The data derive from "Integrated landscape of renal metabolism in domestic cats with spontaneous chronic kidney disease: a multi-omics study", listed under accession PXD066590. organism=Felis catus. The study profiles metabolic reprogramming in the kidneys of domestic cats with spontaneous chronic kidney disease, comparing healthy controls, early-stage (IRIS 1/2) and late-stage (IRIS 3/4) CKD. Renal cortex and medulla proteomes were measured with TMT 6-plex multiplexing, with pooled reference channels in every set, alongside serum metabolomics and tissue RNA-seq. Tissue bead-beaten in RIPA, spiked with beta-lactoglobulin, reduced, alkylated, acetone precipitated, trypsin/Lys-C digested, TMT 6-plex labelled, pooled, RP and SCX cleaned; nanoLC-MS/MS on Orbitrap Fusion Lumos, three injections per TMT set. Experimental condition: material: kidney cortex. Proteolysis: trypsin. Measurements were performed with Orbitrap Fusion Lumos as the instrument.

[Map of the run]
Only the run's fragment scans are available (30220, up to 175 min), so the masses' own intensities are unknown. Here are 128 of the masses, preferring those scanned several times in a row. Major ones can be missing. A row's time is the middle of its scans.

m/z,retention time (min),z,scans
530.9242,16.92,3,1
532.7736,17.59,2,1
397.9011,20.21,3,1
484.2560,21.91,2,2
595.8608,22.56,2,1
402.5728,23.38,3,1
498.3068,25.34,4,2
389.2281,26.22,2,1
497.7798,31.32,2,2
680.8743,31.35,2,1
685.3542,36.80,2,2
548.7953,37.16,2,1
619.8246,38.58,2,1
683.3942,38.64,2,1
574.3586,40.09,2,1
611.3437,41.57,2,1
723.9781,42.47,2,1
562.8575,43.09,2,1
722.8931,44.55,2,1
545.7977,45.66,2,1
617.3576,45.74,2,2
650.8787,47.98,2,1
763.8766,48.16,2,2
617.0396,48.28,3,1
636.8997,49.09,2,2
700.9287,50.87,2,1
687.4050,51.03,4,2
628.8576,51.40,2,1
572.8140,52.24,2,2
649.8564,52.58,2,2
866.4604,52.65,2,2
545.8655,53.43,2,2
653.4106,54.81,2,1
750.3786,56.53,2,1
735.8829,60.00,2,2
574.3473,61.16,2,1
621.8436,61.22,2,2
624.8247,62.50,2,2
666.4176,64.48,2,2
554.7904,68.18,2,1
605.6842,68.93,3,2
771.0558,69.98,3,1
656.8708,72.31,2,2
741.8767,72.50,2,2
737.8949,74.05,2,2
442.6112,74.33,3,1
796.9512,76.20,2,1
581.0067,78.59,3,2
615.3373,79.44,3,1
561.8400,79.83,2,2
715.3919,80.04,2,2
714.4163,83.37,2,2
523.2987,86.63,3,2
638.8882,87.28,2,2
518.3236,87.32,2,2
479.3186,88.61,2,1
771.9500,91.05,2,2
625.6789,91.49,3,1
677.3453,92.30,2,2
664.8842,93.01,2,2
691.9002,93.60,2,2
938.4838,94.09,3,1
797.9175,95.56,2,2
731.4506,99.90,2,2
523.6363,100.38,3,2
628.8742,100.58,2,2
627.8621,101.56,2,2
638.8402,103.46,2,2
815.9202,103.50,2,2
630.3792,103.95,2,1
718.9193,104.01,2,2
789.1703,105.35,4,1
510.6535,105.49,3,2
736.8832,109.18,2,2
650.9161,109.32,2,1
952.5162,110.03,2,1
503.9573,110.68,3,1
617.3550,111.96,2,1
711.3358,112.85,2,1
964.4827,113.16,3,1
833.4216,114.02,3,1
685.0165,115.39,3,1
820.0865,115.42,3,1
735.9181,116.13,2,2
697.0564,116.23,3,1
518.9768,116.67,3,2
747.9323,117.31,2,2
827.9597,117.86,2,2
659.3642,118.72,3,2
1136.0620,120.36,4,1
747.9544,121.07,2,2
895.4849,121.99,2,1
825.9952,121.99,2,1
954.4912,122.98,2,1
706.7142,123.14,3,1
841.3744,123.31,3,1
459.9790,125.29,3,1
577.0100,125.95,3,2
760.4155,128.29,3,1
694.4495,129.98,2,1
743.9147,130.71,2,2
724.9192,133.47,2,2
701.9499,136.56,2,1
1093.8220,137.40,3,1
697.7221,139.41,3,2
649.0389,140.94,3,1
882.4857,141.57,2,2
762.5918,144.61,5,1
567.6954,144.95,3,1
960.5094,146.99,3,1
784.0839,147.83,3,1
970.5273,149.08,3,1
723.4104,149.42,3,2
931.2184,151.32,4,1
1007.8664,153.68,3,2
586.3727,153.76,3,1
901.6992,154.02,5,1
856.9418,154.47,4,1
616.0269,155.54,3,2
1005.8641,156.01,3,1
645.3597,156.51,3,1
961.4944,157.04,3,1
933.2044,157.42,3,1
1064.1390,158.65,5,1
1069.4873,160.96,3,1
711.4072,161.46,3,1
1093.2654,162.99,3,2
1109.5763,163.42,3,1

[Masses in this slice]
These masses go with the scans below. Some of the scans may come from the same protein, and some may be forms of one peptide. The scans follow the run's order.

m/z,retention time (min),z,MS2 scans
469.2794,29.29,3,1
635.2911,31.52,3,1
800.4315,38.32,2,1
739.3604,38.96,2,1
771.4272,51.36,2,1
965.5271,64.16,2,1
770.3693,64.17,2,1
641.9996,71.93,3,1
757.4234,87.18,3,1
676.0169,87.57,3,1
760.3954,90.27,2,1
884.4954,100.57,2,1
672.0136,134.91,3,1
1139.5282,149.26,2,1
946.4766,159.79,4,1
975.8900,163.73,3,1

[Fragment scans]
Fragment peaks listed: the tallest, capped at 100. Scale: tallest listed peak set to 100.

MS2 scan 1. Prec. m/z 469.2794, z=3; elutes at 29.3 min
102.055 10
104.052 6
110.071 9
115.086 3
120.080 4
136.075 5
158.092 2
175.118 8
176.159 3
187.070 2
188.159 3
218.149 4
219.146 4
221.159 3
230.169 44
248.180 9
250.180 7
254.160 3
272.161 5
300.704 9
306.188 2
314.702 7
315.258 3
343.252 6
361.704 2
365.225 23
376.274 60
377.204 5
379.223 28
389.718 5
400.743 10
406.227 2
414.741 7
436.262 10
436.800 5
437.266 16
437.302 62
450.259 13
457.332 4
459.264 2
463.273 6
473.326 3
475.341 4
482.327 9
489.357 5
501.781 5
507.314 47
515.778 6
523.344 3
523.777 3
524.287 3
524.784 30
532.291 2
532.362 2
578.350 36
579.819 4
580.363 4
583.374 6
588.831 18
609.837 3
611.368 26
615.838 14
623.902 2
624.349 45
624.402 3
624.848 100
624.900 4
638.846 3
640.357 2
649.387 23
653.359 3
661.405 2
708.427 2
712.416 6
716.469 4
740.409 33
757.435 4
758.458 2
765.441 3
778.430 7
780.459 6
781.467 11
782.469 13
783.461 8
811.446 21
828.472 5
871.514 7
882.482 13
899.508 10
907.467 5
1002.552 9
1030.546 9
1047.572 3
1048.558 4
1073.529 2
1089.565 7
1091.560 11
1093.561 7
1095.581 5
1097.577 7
Annotation: 376.274 is y1; 507.314 is y2; 230.169 is whole tag; 578.350 is y3; 740.409 is b4-NH3; 379.223 is b4++; 611.368 is b3-NH3; 649.387 is y4; 811.446 is b5-NH3; 882.482 is b6-NH3; 450.259 is b6++; 899.508 is b6; 102.055 is E immonium; 1030.546 is b7; 1002.552 is a7; 482.327 is b2-NH3; 314.702 is b3++; 414.741 is b5++; 250.180 is b2++; 778.430 is y5; 871.514 is a6; 104.052 is M immonium; 463.273 is precursor-H2O+++; 515.778 is b7++; 343.252 is b1; 828.472 is b5; 907.467 is y6; 389.718 is y5++; 757.435 is b4; 254.160 is y2++; 315.258 is a1; 523.777 is y7-NH3++; 532.291 is y7++; 406.227 is b5-NH3++; 306.188 is b3-NH3++
Interpretation: (tmt)-LREEAAMK(tmt) (99%)
From: Protein FAM162A (FAM162A, A0ABI7YZA8)

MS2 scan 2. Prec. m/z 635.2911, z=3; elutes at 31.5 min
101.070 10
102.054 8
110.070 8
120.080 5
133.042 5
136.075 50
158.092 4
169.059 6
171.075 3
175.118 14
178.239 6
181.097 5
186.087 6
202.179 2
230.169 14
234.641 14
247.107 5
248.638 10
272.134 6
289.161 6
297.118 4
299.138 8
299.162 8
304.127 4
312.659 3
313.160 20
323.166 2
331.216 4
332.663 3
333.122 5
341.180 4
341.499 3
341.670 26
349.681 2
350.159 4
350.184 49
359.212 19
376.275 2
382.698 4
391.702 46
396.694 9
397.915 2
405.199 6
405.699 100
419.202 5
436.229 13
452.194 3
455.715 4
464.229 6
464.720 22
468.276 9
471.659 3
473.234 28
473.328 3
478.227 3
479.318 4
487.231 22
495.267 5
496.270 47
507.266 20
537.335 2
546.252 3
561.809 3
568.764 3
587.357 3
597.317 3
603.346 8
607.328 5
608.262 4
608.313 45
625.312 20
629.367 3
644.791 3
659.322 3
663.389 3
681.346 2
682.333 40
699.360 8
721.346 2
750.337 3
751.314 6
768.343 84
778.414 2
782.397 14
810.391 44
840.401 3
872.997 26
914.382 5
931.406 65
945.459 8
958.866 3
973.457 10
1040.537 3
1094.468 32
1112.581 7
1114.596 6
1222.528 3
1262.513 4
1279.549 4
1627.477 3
Annotation: 405.699 is b5++; 768.343 is y6; 931.406 is y7; 136.075 is Y immonium; 496.270 is b2; 608.313 is y5; 810.391 is b5; 682.333 is b4; 1094.468 is y8; 341.670 is b4++; 487.231 is b6++; 313.160 is b3++; 507.266 is y4; 625.312 is b3; 359.212 is b1; 175.118 is y1; 782.397 is a5; 230.169 is whole tag; 436.229 is y3; 973.457 is b6; 248.638 is b2++; 101.070 is Q immonium; 396.694 is b5-H2O++; 468.276 is a2; 102.054 is E immonium; 945.459 is a6; 110.070 is H immonium; 186.087 is int(GQ); 751.314 is y6-NH3; 289.161 is y2; 272.134 is y2-NH3; 914.382 is y7-NH3; 419.202 is y3-NH3; 120.080 is F immonium; 133.042 is C(cam) immonium; 333.122 is int(C(cam)TA); 158.092 is y1-NH3; 1279.549 is y10; 1262.513 is y10-NH3; 331.216 is a1; 478.227 is b6-H2O++; 597.317 is a3; 750.337 is y6-H2O; 1222.528 is y9; 568.764 is b7++; 332.663 is b4-H2O++
Interpretation: (tmt)-EHEGQYYC(cam)TAFNR (99%)
From: Platelet endothelial cell adhesion molecule (PECAM1, A0ABI7ZV61)

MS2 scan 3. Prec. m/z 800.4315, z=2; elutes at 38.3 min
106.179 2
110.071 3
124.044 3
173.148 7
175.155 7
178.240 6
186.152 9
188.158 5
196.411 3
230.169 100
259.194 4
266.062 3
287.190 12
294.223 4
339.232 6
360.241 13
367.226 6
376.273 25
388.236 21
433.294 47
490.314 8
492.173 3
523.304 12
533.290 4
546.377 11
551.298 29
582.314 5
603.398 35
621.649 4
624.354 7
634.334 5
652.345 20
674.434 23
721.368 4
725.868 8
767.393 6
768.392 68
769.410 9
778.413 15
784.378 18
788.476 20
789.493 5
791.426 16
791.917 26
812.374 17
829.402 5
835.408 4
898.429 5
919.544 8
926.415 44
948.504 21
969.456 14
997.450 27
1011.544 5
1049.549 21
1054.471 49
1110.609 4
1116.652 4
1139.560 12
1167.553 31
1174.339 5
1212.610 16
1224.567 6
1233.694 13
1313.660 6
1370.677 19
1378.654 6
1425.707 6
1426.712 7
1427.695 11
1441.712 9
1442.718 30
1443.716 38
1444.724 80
Annotation: 230.169 is whole tag; 1054.471 is b8; 433.294 is y2; 926.415 is b6; 603.398 is y4; 1167.553 is b9; 551.298 is b3; 997.450 is b7; 791.917 is precursor-NH3++; 376.273 is y1; 674.434 is y5; 1049.549 is y8; 388.236 is b2; 948.504 is y7; 788.476 is y6; 652.345 is b4; 784.378 is a5; 812.374 is b5; 1212.610 is y9; 791.426 is precursor-H2O++; 969.456 is a7; 360.241 is a2; 287.190 is b1; 1139.560 is a9; 523.304 is a3; 546.377 is y3; 624.354 is a4; 1224.567 is b10; 1313.660 is y10; 634.334 is b4-H2O; 259.194 is a1; 533.290 is b3-H2O
Interpretation: (tmt)-GTYTC(cam)NAGIGK(tmt) (99%)
From: Platelet endothelial cell adhesion molecule (PECAM1, A0ABI7ZV61)

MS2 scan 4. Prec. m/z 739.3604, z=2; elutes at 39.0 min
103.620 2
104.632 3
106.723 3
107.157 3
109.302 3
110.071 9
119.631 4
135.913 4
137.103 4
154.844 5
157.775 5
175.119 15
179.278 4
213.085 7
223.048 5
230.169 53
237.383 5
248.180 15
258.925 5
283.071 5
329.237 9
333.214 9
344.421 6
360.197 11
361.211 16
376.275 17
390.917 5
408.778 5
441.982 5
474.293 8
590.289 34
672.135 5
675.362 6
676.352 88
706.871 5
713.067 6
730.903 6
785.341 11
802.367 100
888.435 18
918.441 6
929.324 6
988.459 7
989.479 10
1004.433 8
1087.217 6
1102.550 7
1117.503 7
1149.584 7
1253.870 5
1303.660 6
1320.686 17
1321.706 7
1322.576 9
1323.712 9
Annotation: 802.367 is y7; 676.352 is b4; 230.169 is whole tag; 590.289 is y5; 888.435 is b6; 361.211 is b1; 175.119 is y1; 360.197 is y3; 785.341 is y7-NH3; 989.479 is b7; 333.214 is a1; 1004.433 is y9; 474.293 is b2; 1117.503 is y10; 213.085 is int(DP)
Interpretation: (tmt)-MLSDPDTEANR (99%)
From: Platelet endothelial cell adhesion molecule (PECAM1, A0ABI7ZV61)

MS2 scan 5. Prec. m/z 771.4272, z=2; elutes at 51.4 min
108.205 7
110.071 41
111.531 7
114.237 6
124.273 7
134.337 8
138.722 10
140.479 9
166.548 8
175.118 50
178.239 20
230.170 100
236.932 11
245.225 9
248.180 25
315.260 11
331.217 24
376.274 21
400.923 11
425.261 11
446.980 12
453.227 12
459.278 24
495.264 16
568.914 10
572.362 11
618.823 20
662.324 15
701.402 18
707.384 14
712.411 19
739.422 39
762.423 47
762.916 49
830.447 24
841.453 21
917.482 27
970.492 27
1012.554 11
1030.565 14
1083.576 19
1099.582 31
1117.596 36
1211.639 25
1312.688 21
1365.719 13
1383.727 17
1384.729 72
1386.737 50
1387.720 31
Annotation: 230.170 is whole tag; 175.118 is y1; 762.916 is precursor-NH3++; 762.423 is precursor-H2O++; 110.071 is H immonium; 1117.596 is b8; 1099.582 is b8-H2O; 970.492 is y8; 917.482 is b6; 1211.639 is y10; 830.447 is b5; 459.278 is b2; 331.217 is b1; 841.453 is y7; 618.823 is b9-H2O++; 1083.576 is y9; 712.411 is y6; 701.402 is b4; 495.264 is y4-NH3; 1030.565 is b7; 1012.554 is b7-H2O; 572.362 is b3; 425.261 is y3
Interpretation: (tmt)-TQLEESISHIR (99%)
From: MICOS complex subunit (APOO, A0ABI7VXA9)

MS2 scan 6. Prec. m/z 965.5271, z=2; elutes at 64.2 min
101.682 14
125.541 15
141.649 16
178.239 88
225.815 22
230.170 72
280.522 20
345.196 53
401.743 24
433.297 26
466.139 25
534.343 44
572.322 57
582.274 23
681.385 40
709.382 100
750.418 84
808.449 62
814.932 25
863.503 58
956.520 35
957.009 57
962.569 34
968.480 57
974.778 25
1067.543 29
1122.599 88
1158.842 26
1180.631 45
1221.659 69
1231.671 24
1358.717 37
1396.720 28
Annotation: 709.382 is b4; 1122.599 is y8; 750.418 is y5; 230.170 is whole tag; 1221.659 is y9; 808.449 is b5; 863.503 is y6; 957.009 is precursor-NH3++; 968.480 is b6; 572.322 is b3; 345.196 is b1; 1180.631 is b8; 534.343 is y3; 681.385 is a4; 1358.717 is y10; 956.520 is precursor-H2O++; 962.569 is y7; 1067.543 is b7; 433.297 is y2
Interpretation: (tmt)-DLNHVC(cam)VISETGK(tmt) (99%)
From: Hypoxanthine phosphoribosyltransferase (HPRT1, A0ABI7ZXS3)

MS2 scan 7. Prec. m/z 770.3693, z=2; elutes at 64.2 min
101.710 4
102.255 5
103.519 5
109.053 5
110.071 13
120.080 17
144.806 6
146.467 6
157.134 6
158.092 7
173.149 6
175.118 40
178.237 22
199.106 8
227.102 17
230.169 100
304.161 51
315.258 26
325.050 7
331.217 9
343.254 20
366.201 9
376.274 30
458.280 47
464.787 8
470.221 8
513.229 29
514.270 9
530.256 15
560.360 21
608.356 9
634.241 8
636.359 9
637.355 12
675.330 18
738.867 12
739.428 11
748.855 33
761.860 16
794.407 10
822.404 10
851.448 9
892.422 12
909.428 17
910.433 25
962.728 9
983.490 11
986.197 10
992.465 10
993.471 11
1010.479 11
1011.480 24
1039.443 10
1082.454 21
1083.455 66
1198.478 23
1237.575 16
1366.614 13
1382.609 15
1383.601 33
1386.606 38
Annotation: 230.169 is whole tag; 304.161 is y2; 458.280 is b2; 175.118 is y1; 315.258 is a1; 1082.454 is y9; 343.254 is b1; 675.330 is b4; 120.080 is F immonium; 909.428 is b6; 761.860 is precursor-NH3++; 530.256 is y4; 993.471 is b7-H2O isotope; 1010.479 is b7; 822.404 is b5; 992.465 is b7-H2O; 794.407 is a5; 158.092 is y1-NH3
Interpretation: (tmt)-LDGC(cam)FSTPEER (99%)
From: Alpha-galactosidase (NAGA, A0ABI7ZHI5)

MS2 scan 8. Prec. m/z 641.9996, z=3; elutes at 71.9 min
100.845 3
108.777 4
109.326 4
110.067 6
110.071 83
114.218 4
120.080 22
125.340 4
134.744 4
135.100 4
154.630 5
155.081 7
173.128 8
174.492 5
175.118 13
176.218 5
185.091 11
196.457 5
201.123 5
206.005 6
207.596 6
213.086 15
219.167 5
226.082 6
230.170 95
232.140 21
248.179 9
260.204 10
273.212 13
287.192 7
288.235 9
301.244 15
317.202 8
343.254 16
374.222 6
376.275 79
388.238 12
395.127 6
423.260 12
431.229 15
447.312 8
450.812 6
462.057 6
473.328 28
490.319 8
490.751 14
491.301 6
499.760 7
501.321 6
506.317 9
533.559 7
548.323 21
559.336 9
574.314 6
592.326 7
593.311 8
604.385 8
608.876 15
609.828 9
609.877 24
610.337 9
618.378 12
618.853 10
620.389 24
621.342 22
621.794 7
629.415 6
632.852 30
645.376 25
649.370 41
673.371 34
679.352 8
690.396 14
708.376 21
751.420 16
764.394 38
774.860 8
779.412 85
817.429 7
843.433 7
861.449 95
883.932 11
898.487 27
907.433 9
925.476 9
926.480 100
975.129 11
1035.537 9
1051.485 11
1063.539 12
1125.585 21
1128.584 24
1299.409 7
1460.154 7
Annotation: 926.480 is b6; 230.170 is whole tag; 861.449 is y6; 779.412 is b5; 110.071 is H immonium; 376.275 is y1; 649.370 is y4; 764.394 is y5; 898.487 is a6; 120.080 is F immonium; 621.342 is b3; 548.323 is y3; 708.376 is b4; 343.254 is b1; 751.420 is a5; 213.086 is int(PD); 431.229 is y6++; 490.751 is y7-H2O++; 1063.539 is b7; 185.091 is int(PD-CO); 1035.537 is a7; 506.317 is b2; 774.860 is b12++; 499.760 is y7++; 843.433 is y6-H2O; 491.301 is y2
Interpretation: (tmt)-LYDSAFHPDTGDK(tmt) (99%)
From: Sidoreflexin (WBP1L, A0ABI7XDH8)

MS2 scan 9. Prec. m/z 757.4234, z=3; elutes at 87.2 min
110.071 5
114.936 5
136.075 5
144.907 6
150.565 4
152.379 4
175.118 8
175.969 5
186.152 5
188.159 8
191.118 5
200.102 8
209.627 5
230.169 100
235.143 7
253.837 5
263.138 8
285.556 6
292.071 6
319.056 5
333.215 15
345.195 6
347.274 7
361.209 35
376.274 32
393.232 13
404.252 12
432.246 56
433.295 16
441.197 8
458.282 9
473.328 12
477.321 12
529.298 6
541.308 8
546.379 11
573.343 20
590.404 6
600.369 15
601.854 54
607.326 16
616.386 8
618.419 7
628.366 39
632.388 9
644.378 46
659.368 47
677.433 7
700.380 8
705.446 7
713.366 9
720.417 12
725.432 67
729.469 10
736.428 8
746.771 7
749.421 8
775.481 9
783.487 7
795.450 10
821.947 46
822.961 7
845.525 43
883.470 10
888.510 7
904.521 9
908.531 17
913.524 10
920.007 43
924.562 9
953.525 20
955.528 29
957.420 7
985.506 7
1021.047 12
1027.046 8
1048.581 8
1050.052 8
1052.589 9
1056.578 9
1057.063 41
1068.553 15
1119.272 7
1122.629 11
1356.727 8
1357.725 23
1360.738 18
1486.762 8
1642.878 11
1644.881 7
Annotation: 230.169 is whole tag; 432.246 is b2; 601.854 is y9++; 659.368 is y10++; 821.947 is y13++; 920.007 is y15++; 845.525 is y6; 628.366 is b4; 361.209 is b1; 376.274 is y1; 955.528 is y16++; 953.525 is b7; 333.215 is a1; 600.369 is a4; 1068.553 is b8; 477.321 is y2; 404.252 is a2; 1642.878 is y13; 713.366 is b11++; 441.197 is int(PLDD); 677.433 is y4; 529.298 is b3; 590.404 is y3
Interpretation: (tmt)-MAPVPLDDSNRPASLTK(tmt) (99%)
From: BCL2 associated transcription factor 1 (BCLAF1, A0ABI7WVM8)
Likely also present: (tmt)-YVDLYGAQK(tmt), 2+, precursor 757.94. Ions: 607.326 is b3; 632.388 is y4; 795.450 is y5; 883.470 is b5; 908.531 is y6; 1122.629 is y8

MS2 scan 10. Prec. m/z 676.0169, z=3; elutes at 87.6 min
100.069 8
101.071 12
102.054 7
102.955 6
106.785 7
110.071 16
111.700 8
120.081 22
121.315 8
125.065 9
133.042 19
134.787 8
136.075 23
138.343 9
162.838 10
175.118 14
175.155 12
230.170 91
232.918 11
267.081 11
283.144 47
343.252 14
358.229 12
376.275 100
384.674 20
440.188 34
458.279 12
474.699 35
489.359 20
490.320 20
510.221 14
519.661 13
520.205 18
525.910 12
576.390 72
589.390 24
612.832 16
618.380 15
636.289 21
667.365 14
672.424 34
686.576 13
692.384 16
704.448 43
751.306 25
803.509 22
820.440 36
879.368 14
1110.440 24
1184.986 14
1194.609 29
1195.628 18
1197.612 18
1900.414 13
Annotation: 376.275 is y1; 230.170 is whole tag; 576.390 is y3; 704.448 is y4; 751.306 is b5; 1110.440 is b8; 803.509 is y5; 636.289 is b4; 489.359 is y2; 133.042 is C(cam) immonium; 879.368 is b6; 101.071 is Q immonium
Interpretation: (tmt)-GDSM(ox)DQC(cam)ALVQSIK(tmt) (99%)
From: Collagen type VI alpha 3 chain (COL6A3, A0ABI7X184)

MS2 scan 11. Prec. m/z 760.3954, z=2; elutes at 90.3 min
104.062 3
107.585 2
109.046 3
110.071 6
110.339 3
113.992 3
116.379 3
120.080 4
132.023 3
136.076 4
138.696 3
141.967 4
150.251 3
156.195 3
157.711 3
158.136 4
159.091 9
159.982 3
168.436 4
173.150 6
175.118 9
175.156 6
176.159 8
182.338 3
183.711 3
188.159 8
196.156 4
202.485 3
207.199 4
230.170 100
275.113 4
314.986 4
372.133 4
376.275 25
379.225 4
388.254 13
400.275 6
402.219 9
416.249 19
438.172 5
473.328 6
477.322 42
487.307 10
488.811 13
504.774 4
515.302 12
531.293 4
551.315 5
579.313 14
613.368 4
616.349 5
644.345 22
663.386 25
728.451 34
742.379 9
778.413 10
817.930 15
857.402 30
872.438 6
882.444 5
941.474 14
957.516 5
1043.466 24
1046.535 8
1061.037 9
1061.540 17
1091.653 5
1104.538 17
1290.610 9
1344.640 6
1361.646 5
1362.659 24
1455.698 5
Annotation: 230.170 is whole tag; 477.322 is y2; 857.402 is b4; 663.386 is y4; 376.275 is y1; 1043.466 is b6; 416.249 is b1; 1104.538 is y7; 941.474 is y6; 579.313 is b2; 388.254 is a1; 778.413 is y5; 742.379 is b3; 159.091 is W immonium; 551.315 is a2; 136.076 is Y immonium
Interpretation: (tmt)-WYYDADTK(tmt) (99%)
From: Collagen type VI alpha 3 chain (COL6A3, A0ABI7X184)

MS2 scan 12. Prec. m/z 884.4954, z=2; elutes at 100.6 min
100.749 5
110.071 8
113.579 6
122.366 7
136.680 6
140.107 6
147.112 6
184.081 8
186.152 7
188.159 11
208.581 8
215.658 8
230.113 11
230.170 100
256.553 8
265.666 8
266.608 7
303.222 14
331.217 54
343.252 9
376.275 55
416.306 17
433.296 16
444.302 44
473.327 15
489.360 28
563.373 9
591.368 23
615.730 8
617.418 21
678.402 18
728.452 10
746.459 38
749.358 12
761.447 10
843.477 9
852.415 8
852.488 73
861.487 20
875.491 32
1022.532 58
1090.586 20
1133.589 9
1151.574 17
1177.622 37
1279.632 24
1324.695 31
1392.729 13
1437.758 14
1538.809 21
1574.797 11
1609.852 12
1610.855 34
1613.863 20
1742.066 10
Annotation: 230.170 is whole tag; 1022.532 is b7; 376.275 is y1; 331.217 is b1; 444.302 is b2; 746.459 is y4; 1177.622 is y8; 875.491 is precursor-H2O++; 1324.695 is y9; 489.360 is y2; 1279.632 is b9; 591.368 is b3; 617.418 is y3; 1090.586 is y7; 861.487 is y5; 678.402 is b4; 416.306 is a2; 1151.574 is b8; 303.222 is a1; 1392.729 is b10; 230.113 is int(TQ); 728.452 is y4-H2O; 843.477 is y5-H2O; 563.373 is a3
Interpretation: (tmt)-TIFSTQDEQLK(tmt) (99%)
From: Phytanoyl-CoA dioxygenase domain-containing protein 1 (PHYHD1, A0ABI8AJ49)

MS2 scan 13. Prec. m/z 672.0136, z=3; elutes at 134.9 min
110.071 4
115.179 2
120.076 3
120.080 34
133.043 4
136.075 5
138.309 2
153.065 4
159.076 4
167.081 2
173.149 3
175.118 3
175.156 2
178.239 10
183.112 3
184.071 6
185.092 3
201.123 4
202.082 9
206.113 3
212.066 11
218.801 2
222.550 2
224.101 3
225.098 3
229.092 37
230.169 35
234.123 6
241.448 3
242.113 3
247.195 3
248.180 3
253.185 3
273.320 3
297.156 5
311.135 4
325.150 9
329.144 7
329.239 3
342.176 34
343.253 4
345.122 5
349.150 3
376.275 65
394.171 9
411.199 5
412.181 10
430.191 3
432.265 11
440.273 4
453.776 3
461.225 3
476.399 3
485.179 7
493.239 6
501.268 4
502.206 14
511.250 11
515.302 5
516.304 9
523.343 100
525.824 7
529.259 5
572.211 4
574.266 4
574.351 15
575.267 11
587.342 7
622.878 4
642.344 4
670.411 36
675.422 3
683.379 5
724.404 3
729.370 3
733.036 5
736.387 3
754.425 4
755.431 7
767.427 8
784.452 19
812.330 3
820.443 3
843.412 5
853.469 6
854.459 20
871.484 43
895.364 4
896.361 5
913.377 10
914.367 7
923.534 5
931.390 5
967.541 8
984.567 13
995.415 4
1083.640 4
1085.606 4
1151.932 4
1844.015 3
Annotation: 523.343 is y2; 376.275 is y1; 871.484 is y5; 229.092 is b2; 670.411 is y3; 230.169 is whole tag; 342.176 is b3; 120.080 is F immonium; 854.459 is y5-NH3; 784.452 is y4; 502.206 is b4; 984.567 is y6; 212.066 is b2-NH3; 913.377 is b9-H2O; 325.150 is b3-NH3; 202.082 is int(SN); 967.541 is y6-NH3; 767.427 is y4-NH3; 329.144 is int(PSGS); 914.367 is b9-NH3; 485.179 is b4-NH3; 184.071 is int(SN-H2O); 853.469 is y5-H2O; 931.390 is b9; 529.259 is int(PSGSTV); 345.122 is int(C(cam)PS); 133.043 is C(cam) immonium; 201.123 is int(TV); 1083.640 is y7; 349.150 is int(SNF); 812.330 is b8-H2O; 185.092 is int(PS); 430.191 is int(PSGST); 224.101 is int(PSG-H2O); 183.112 is int(TV-H2O); 242.113 is int(PSG); 167.081 is int(PS-H2O)
Interpretation: NNLC(cam)PSGSTVISNFFK(tmt) (99%)
From: Tetraspanin (CD81, A0ABI7W5T5)

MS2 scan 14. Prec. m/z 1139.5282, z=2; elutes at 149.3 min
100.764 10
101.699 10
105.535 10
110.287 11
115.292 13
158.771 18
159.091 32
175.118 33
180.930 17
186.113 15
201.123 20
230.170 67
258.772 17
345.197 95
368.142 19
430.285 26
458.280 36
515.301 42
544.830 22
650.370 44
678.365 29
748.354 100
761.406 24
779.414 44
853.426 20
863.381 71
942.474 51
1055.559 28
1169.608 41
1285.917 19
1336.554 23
Annotation: 748.354 is y6; 345.197 is b1; 863.381 is y7; 230.170 is whole tag; 942.474 is b6; 779.414 is b5; 650.370 is a4; 515.301 is b3; 1169.608 is b8; 458.280 is b2; 175.118 is y1; 159.091 is W immonium; 678.365 is b4; 1055.559 is b7; 430.285 is a2; 761.406 is b5-H2O
Interpretation: (tmt)-DLGYTYLNMDDC(cam)WIGGR (99%)
From: Alpha-galactosidase (NAGA, A0ABI7ZHI5)

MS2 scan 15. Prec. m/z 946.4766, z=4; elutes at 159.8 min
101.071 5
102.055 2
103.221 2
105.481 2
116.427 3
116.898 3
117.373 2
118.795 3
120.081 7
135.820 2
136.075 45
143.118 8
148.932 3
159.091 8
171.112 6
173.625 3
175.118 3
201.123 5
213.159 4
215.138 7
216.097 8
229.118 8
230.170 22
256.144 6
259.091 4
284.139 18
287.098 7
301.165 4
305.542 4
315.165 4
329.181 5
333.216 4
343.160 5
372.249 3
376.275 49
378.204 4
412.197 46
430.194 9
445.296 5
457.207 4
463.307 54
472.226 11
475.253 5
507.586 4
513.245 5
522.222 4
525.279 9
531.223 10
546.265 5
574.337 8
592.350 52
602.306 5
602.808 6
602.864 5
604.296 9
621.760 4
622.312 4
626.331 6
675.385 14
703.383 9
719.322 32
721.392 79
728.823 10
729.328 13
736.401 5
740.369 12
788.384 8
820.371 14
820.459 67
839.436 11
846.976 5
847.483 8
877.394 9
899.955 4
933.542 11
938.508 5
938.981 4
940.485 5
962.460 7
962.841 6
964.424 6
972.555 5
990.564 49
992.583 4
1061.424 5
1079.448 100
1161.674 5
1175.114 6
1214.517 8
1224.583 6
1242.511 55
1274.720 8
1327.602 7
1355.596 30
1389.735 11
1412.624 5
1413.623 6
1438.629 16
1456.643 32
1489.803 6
Annotation: 1079.448 is b8; 721.392 is y4; 820.459 is y5; 1242.511 is b9; 463.307 is y2; 592.350 is y3; 990.564 is y7; 376.275 is y1; 412.197 is int(PWQ); 136.075 is Y immonium; 1456.643 is b11; 719.322 is b4; 1355.596 is b10; 230.170 is whole tag; 284.139 is int(PW); 1438.629 is b11-H2O; 820.371 is b5; 740.369 is int(PWQLSQ); 933.542 is y6; 1389.735 is y12; 525.279 is int(PWQL); 877.394 is b6; 604.296 is b3; 703.383 is y4-H2O; 143.118 is int(GI-CO); 216.097 is int(SQ); 1274.720 is y11; 1214.517 is a9; 574.337 is y3-H2O; 159.091 is W immonium; 229.118 is int(VE); 215.138 is int(IT); 1327.602 is a10; 287.098 is int(DGGG); 256.144 is int(PW-CO); 171.112 is int(GI); 964.424 is b7; 475.253 is b2; 972.555 is y7-H2O; 445.296 is y2-H2O; 513.245 is int(TPWQ); 201.123 is int(LS); 736.401 is y13-NH3++; 101.071 is Q immonium; 329.181 is int(QLS); 315.165 is int(SQV); 333.216 is a1; 378.204 is int(YIT); 259.091 is int(EE); 213.159 is int(IV); 102.055 is E immonium
Interpretation: (tmt)-MNEDTGSDYITPWQLSQVVDGGGIGIVEESK(tmt) (99%)
From: Prostaglandin reductase 2 (PTGR2, A0ABI8A830)

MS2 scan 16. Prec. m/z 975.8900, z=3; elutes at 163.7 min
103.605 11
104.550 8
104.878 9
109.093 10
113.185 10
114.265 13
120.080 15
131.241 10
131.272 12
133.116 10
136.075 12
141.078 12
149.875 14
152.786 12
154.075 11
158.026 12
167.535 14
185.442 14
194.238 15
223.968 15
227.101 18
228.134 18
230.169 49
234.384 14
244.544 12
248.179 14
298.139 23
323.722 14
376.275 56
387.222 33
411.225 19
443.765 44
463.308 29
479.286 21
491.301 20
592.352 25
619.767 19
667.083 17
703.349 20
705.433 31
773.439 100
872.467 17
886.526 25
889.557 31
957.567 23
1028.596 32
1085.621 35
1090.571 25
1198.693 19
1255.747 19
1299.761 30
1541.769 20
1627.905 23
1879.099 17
Annotation: 773.439 is b5; 376.275 is y1; 230.169 is whole tag; 1085.621 is b9; 1028.596 is b8; 889.557 is y6; 705.433 is y4; 1299.761 is b11; 463.308 is y2; 886.526 is b6; 592.352 is y3; 298.139 is int(PEA); 957.567 is b7; 411.225 is int(PAEI); 1198.693 is b10; 120.080 is F immonium
Interpretation: (tmt)-FPEAVLAAGLTPETPAEILALESK(tmt) (99%)
From: Threonine synthase-like 2 (THNSL2, A0ABI7W0C8)

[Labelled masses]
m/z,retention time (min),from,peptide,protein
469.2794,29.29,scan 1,(tmt)-LREEAAMK(tmt),FAM162A
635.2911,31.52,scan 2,(tmt)-EHEGQYYC(cam)TAFNR,PECAM1
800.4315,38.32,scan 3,(tmt)-GTYTC(cam)NAGIGK(tmt),PECAM1
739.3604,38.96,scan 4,(tmt)-MLSDPDTEANR,PECAM1
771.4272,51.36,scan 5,(tmt)-TQLEESISHIR,APOO
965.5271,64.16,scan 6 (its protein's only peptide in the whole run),(tmt)-DLNHVC(cam)VISETGK(tmt),HPRT1 (rests on one peptide)
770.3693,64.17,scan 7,(tmt)-LDGC(cam)FSTPEER,NAGA
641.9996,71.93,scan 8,(tmt)-LYDSAFHPDTGDK(tmt),WBP1L
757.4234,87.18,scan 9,(tmt)-MAPVPLDDSNRPASLTK(tmt),BCLAF1
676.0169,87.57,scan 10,(tmt)-GDSM(ox)DQC(cam)ALVQSIK(tmt),COL6A3
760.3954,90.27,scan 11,(tmt)-WYYDADTK(tmt),COL6A3
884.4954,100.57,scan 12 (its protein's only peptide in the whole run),(tmt)-TIFSTQDEQLK(tmt),PHYHD1 (rests on one peptide)
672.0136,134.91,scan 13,NNLC(cam)PSGSTVISNFFK(tmt),CD81
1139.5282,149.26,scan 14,(tmt)-DLGYTYLNMDDC(cam)WIGGR,NAGA
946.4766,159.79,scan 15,(tmt)-MNEDTGSDYITPWQLSQVVDGGGIGIVEESK(tmt),PTGR2
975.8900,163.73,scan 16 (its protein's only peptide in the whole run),(tmt)-FPEAVLAAGLTPETPAEILALESK(tmt),THNSL2 (rests on one peptide)

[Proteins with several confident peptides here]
- Scans 2, 3 and 4: 3 peptides of Platelet endothelial cell adhesion molecule (PECAM1, A0ABI7ZV61). These scans cover residues 382-392, 565-577 and 652-662 of its 764 residues.
- Scans 7 and 14: 2 peptides of Alpha-galactosidase (NAGA, A0ABI7ZHI5). These scans cover residues 69-85 and 155-165 of its 420 residues.
- Scans 10 and 11: 2 peptides of Collagen type VI alpha 3 chain (COL6A3, A0ABI7X184). These scans cover residues 2165-2178 and 2923-2930 of its 2972 residues.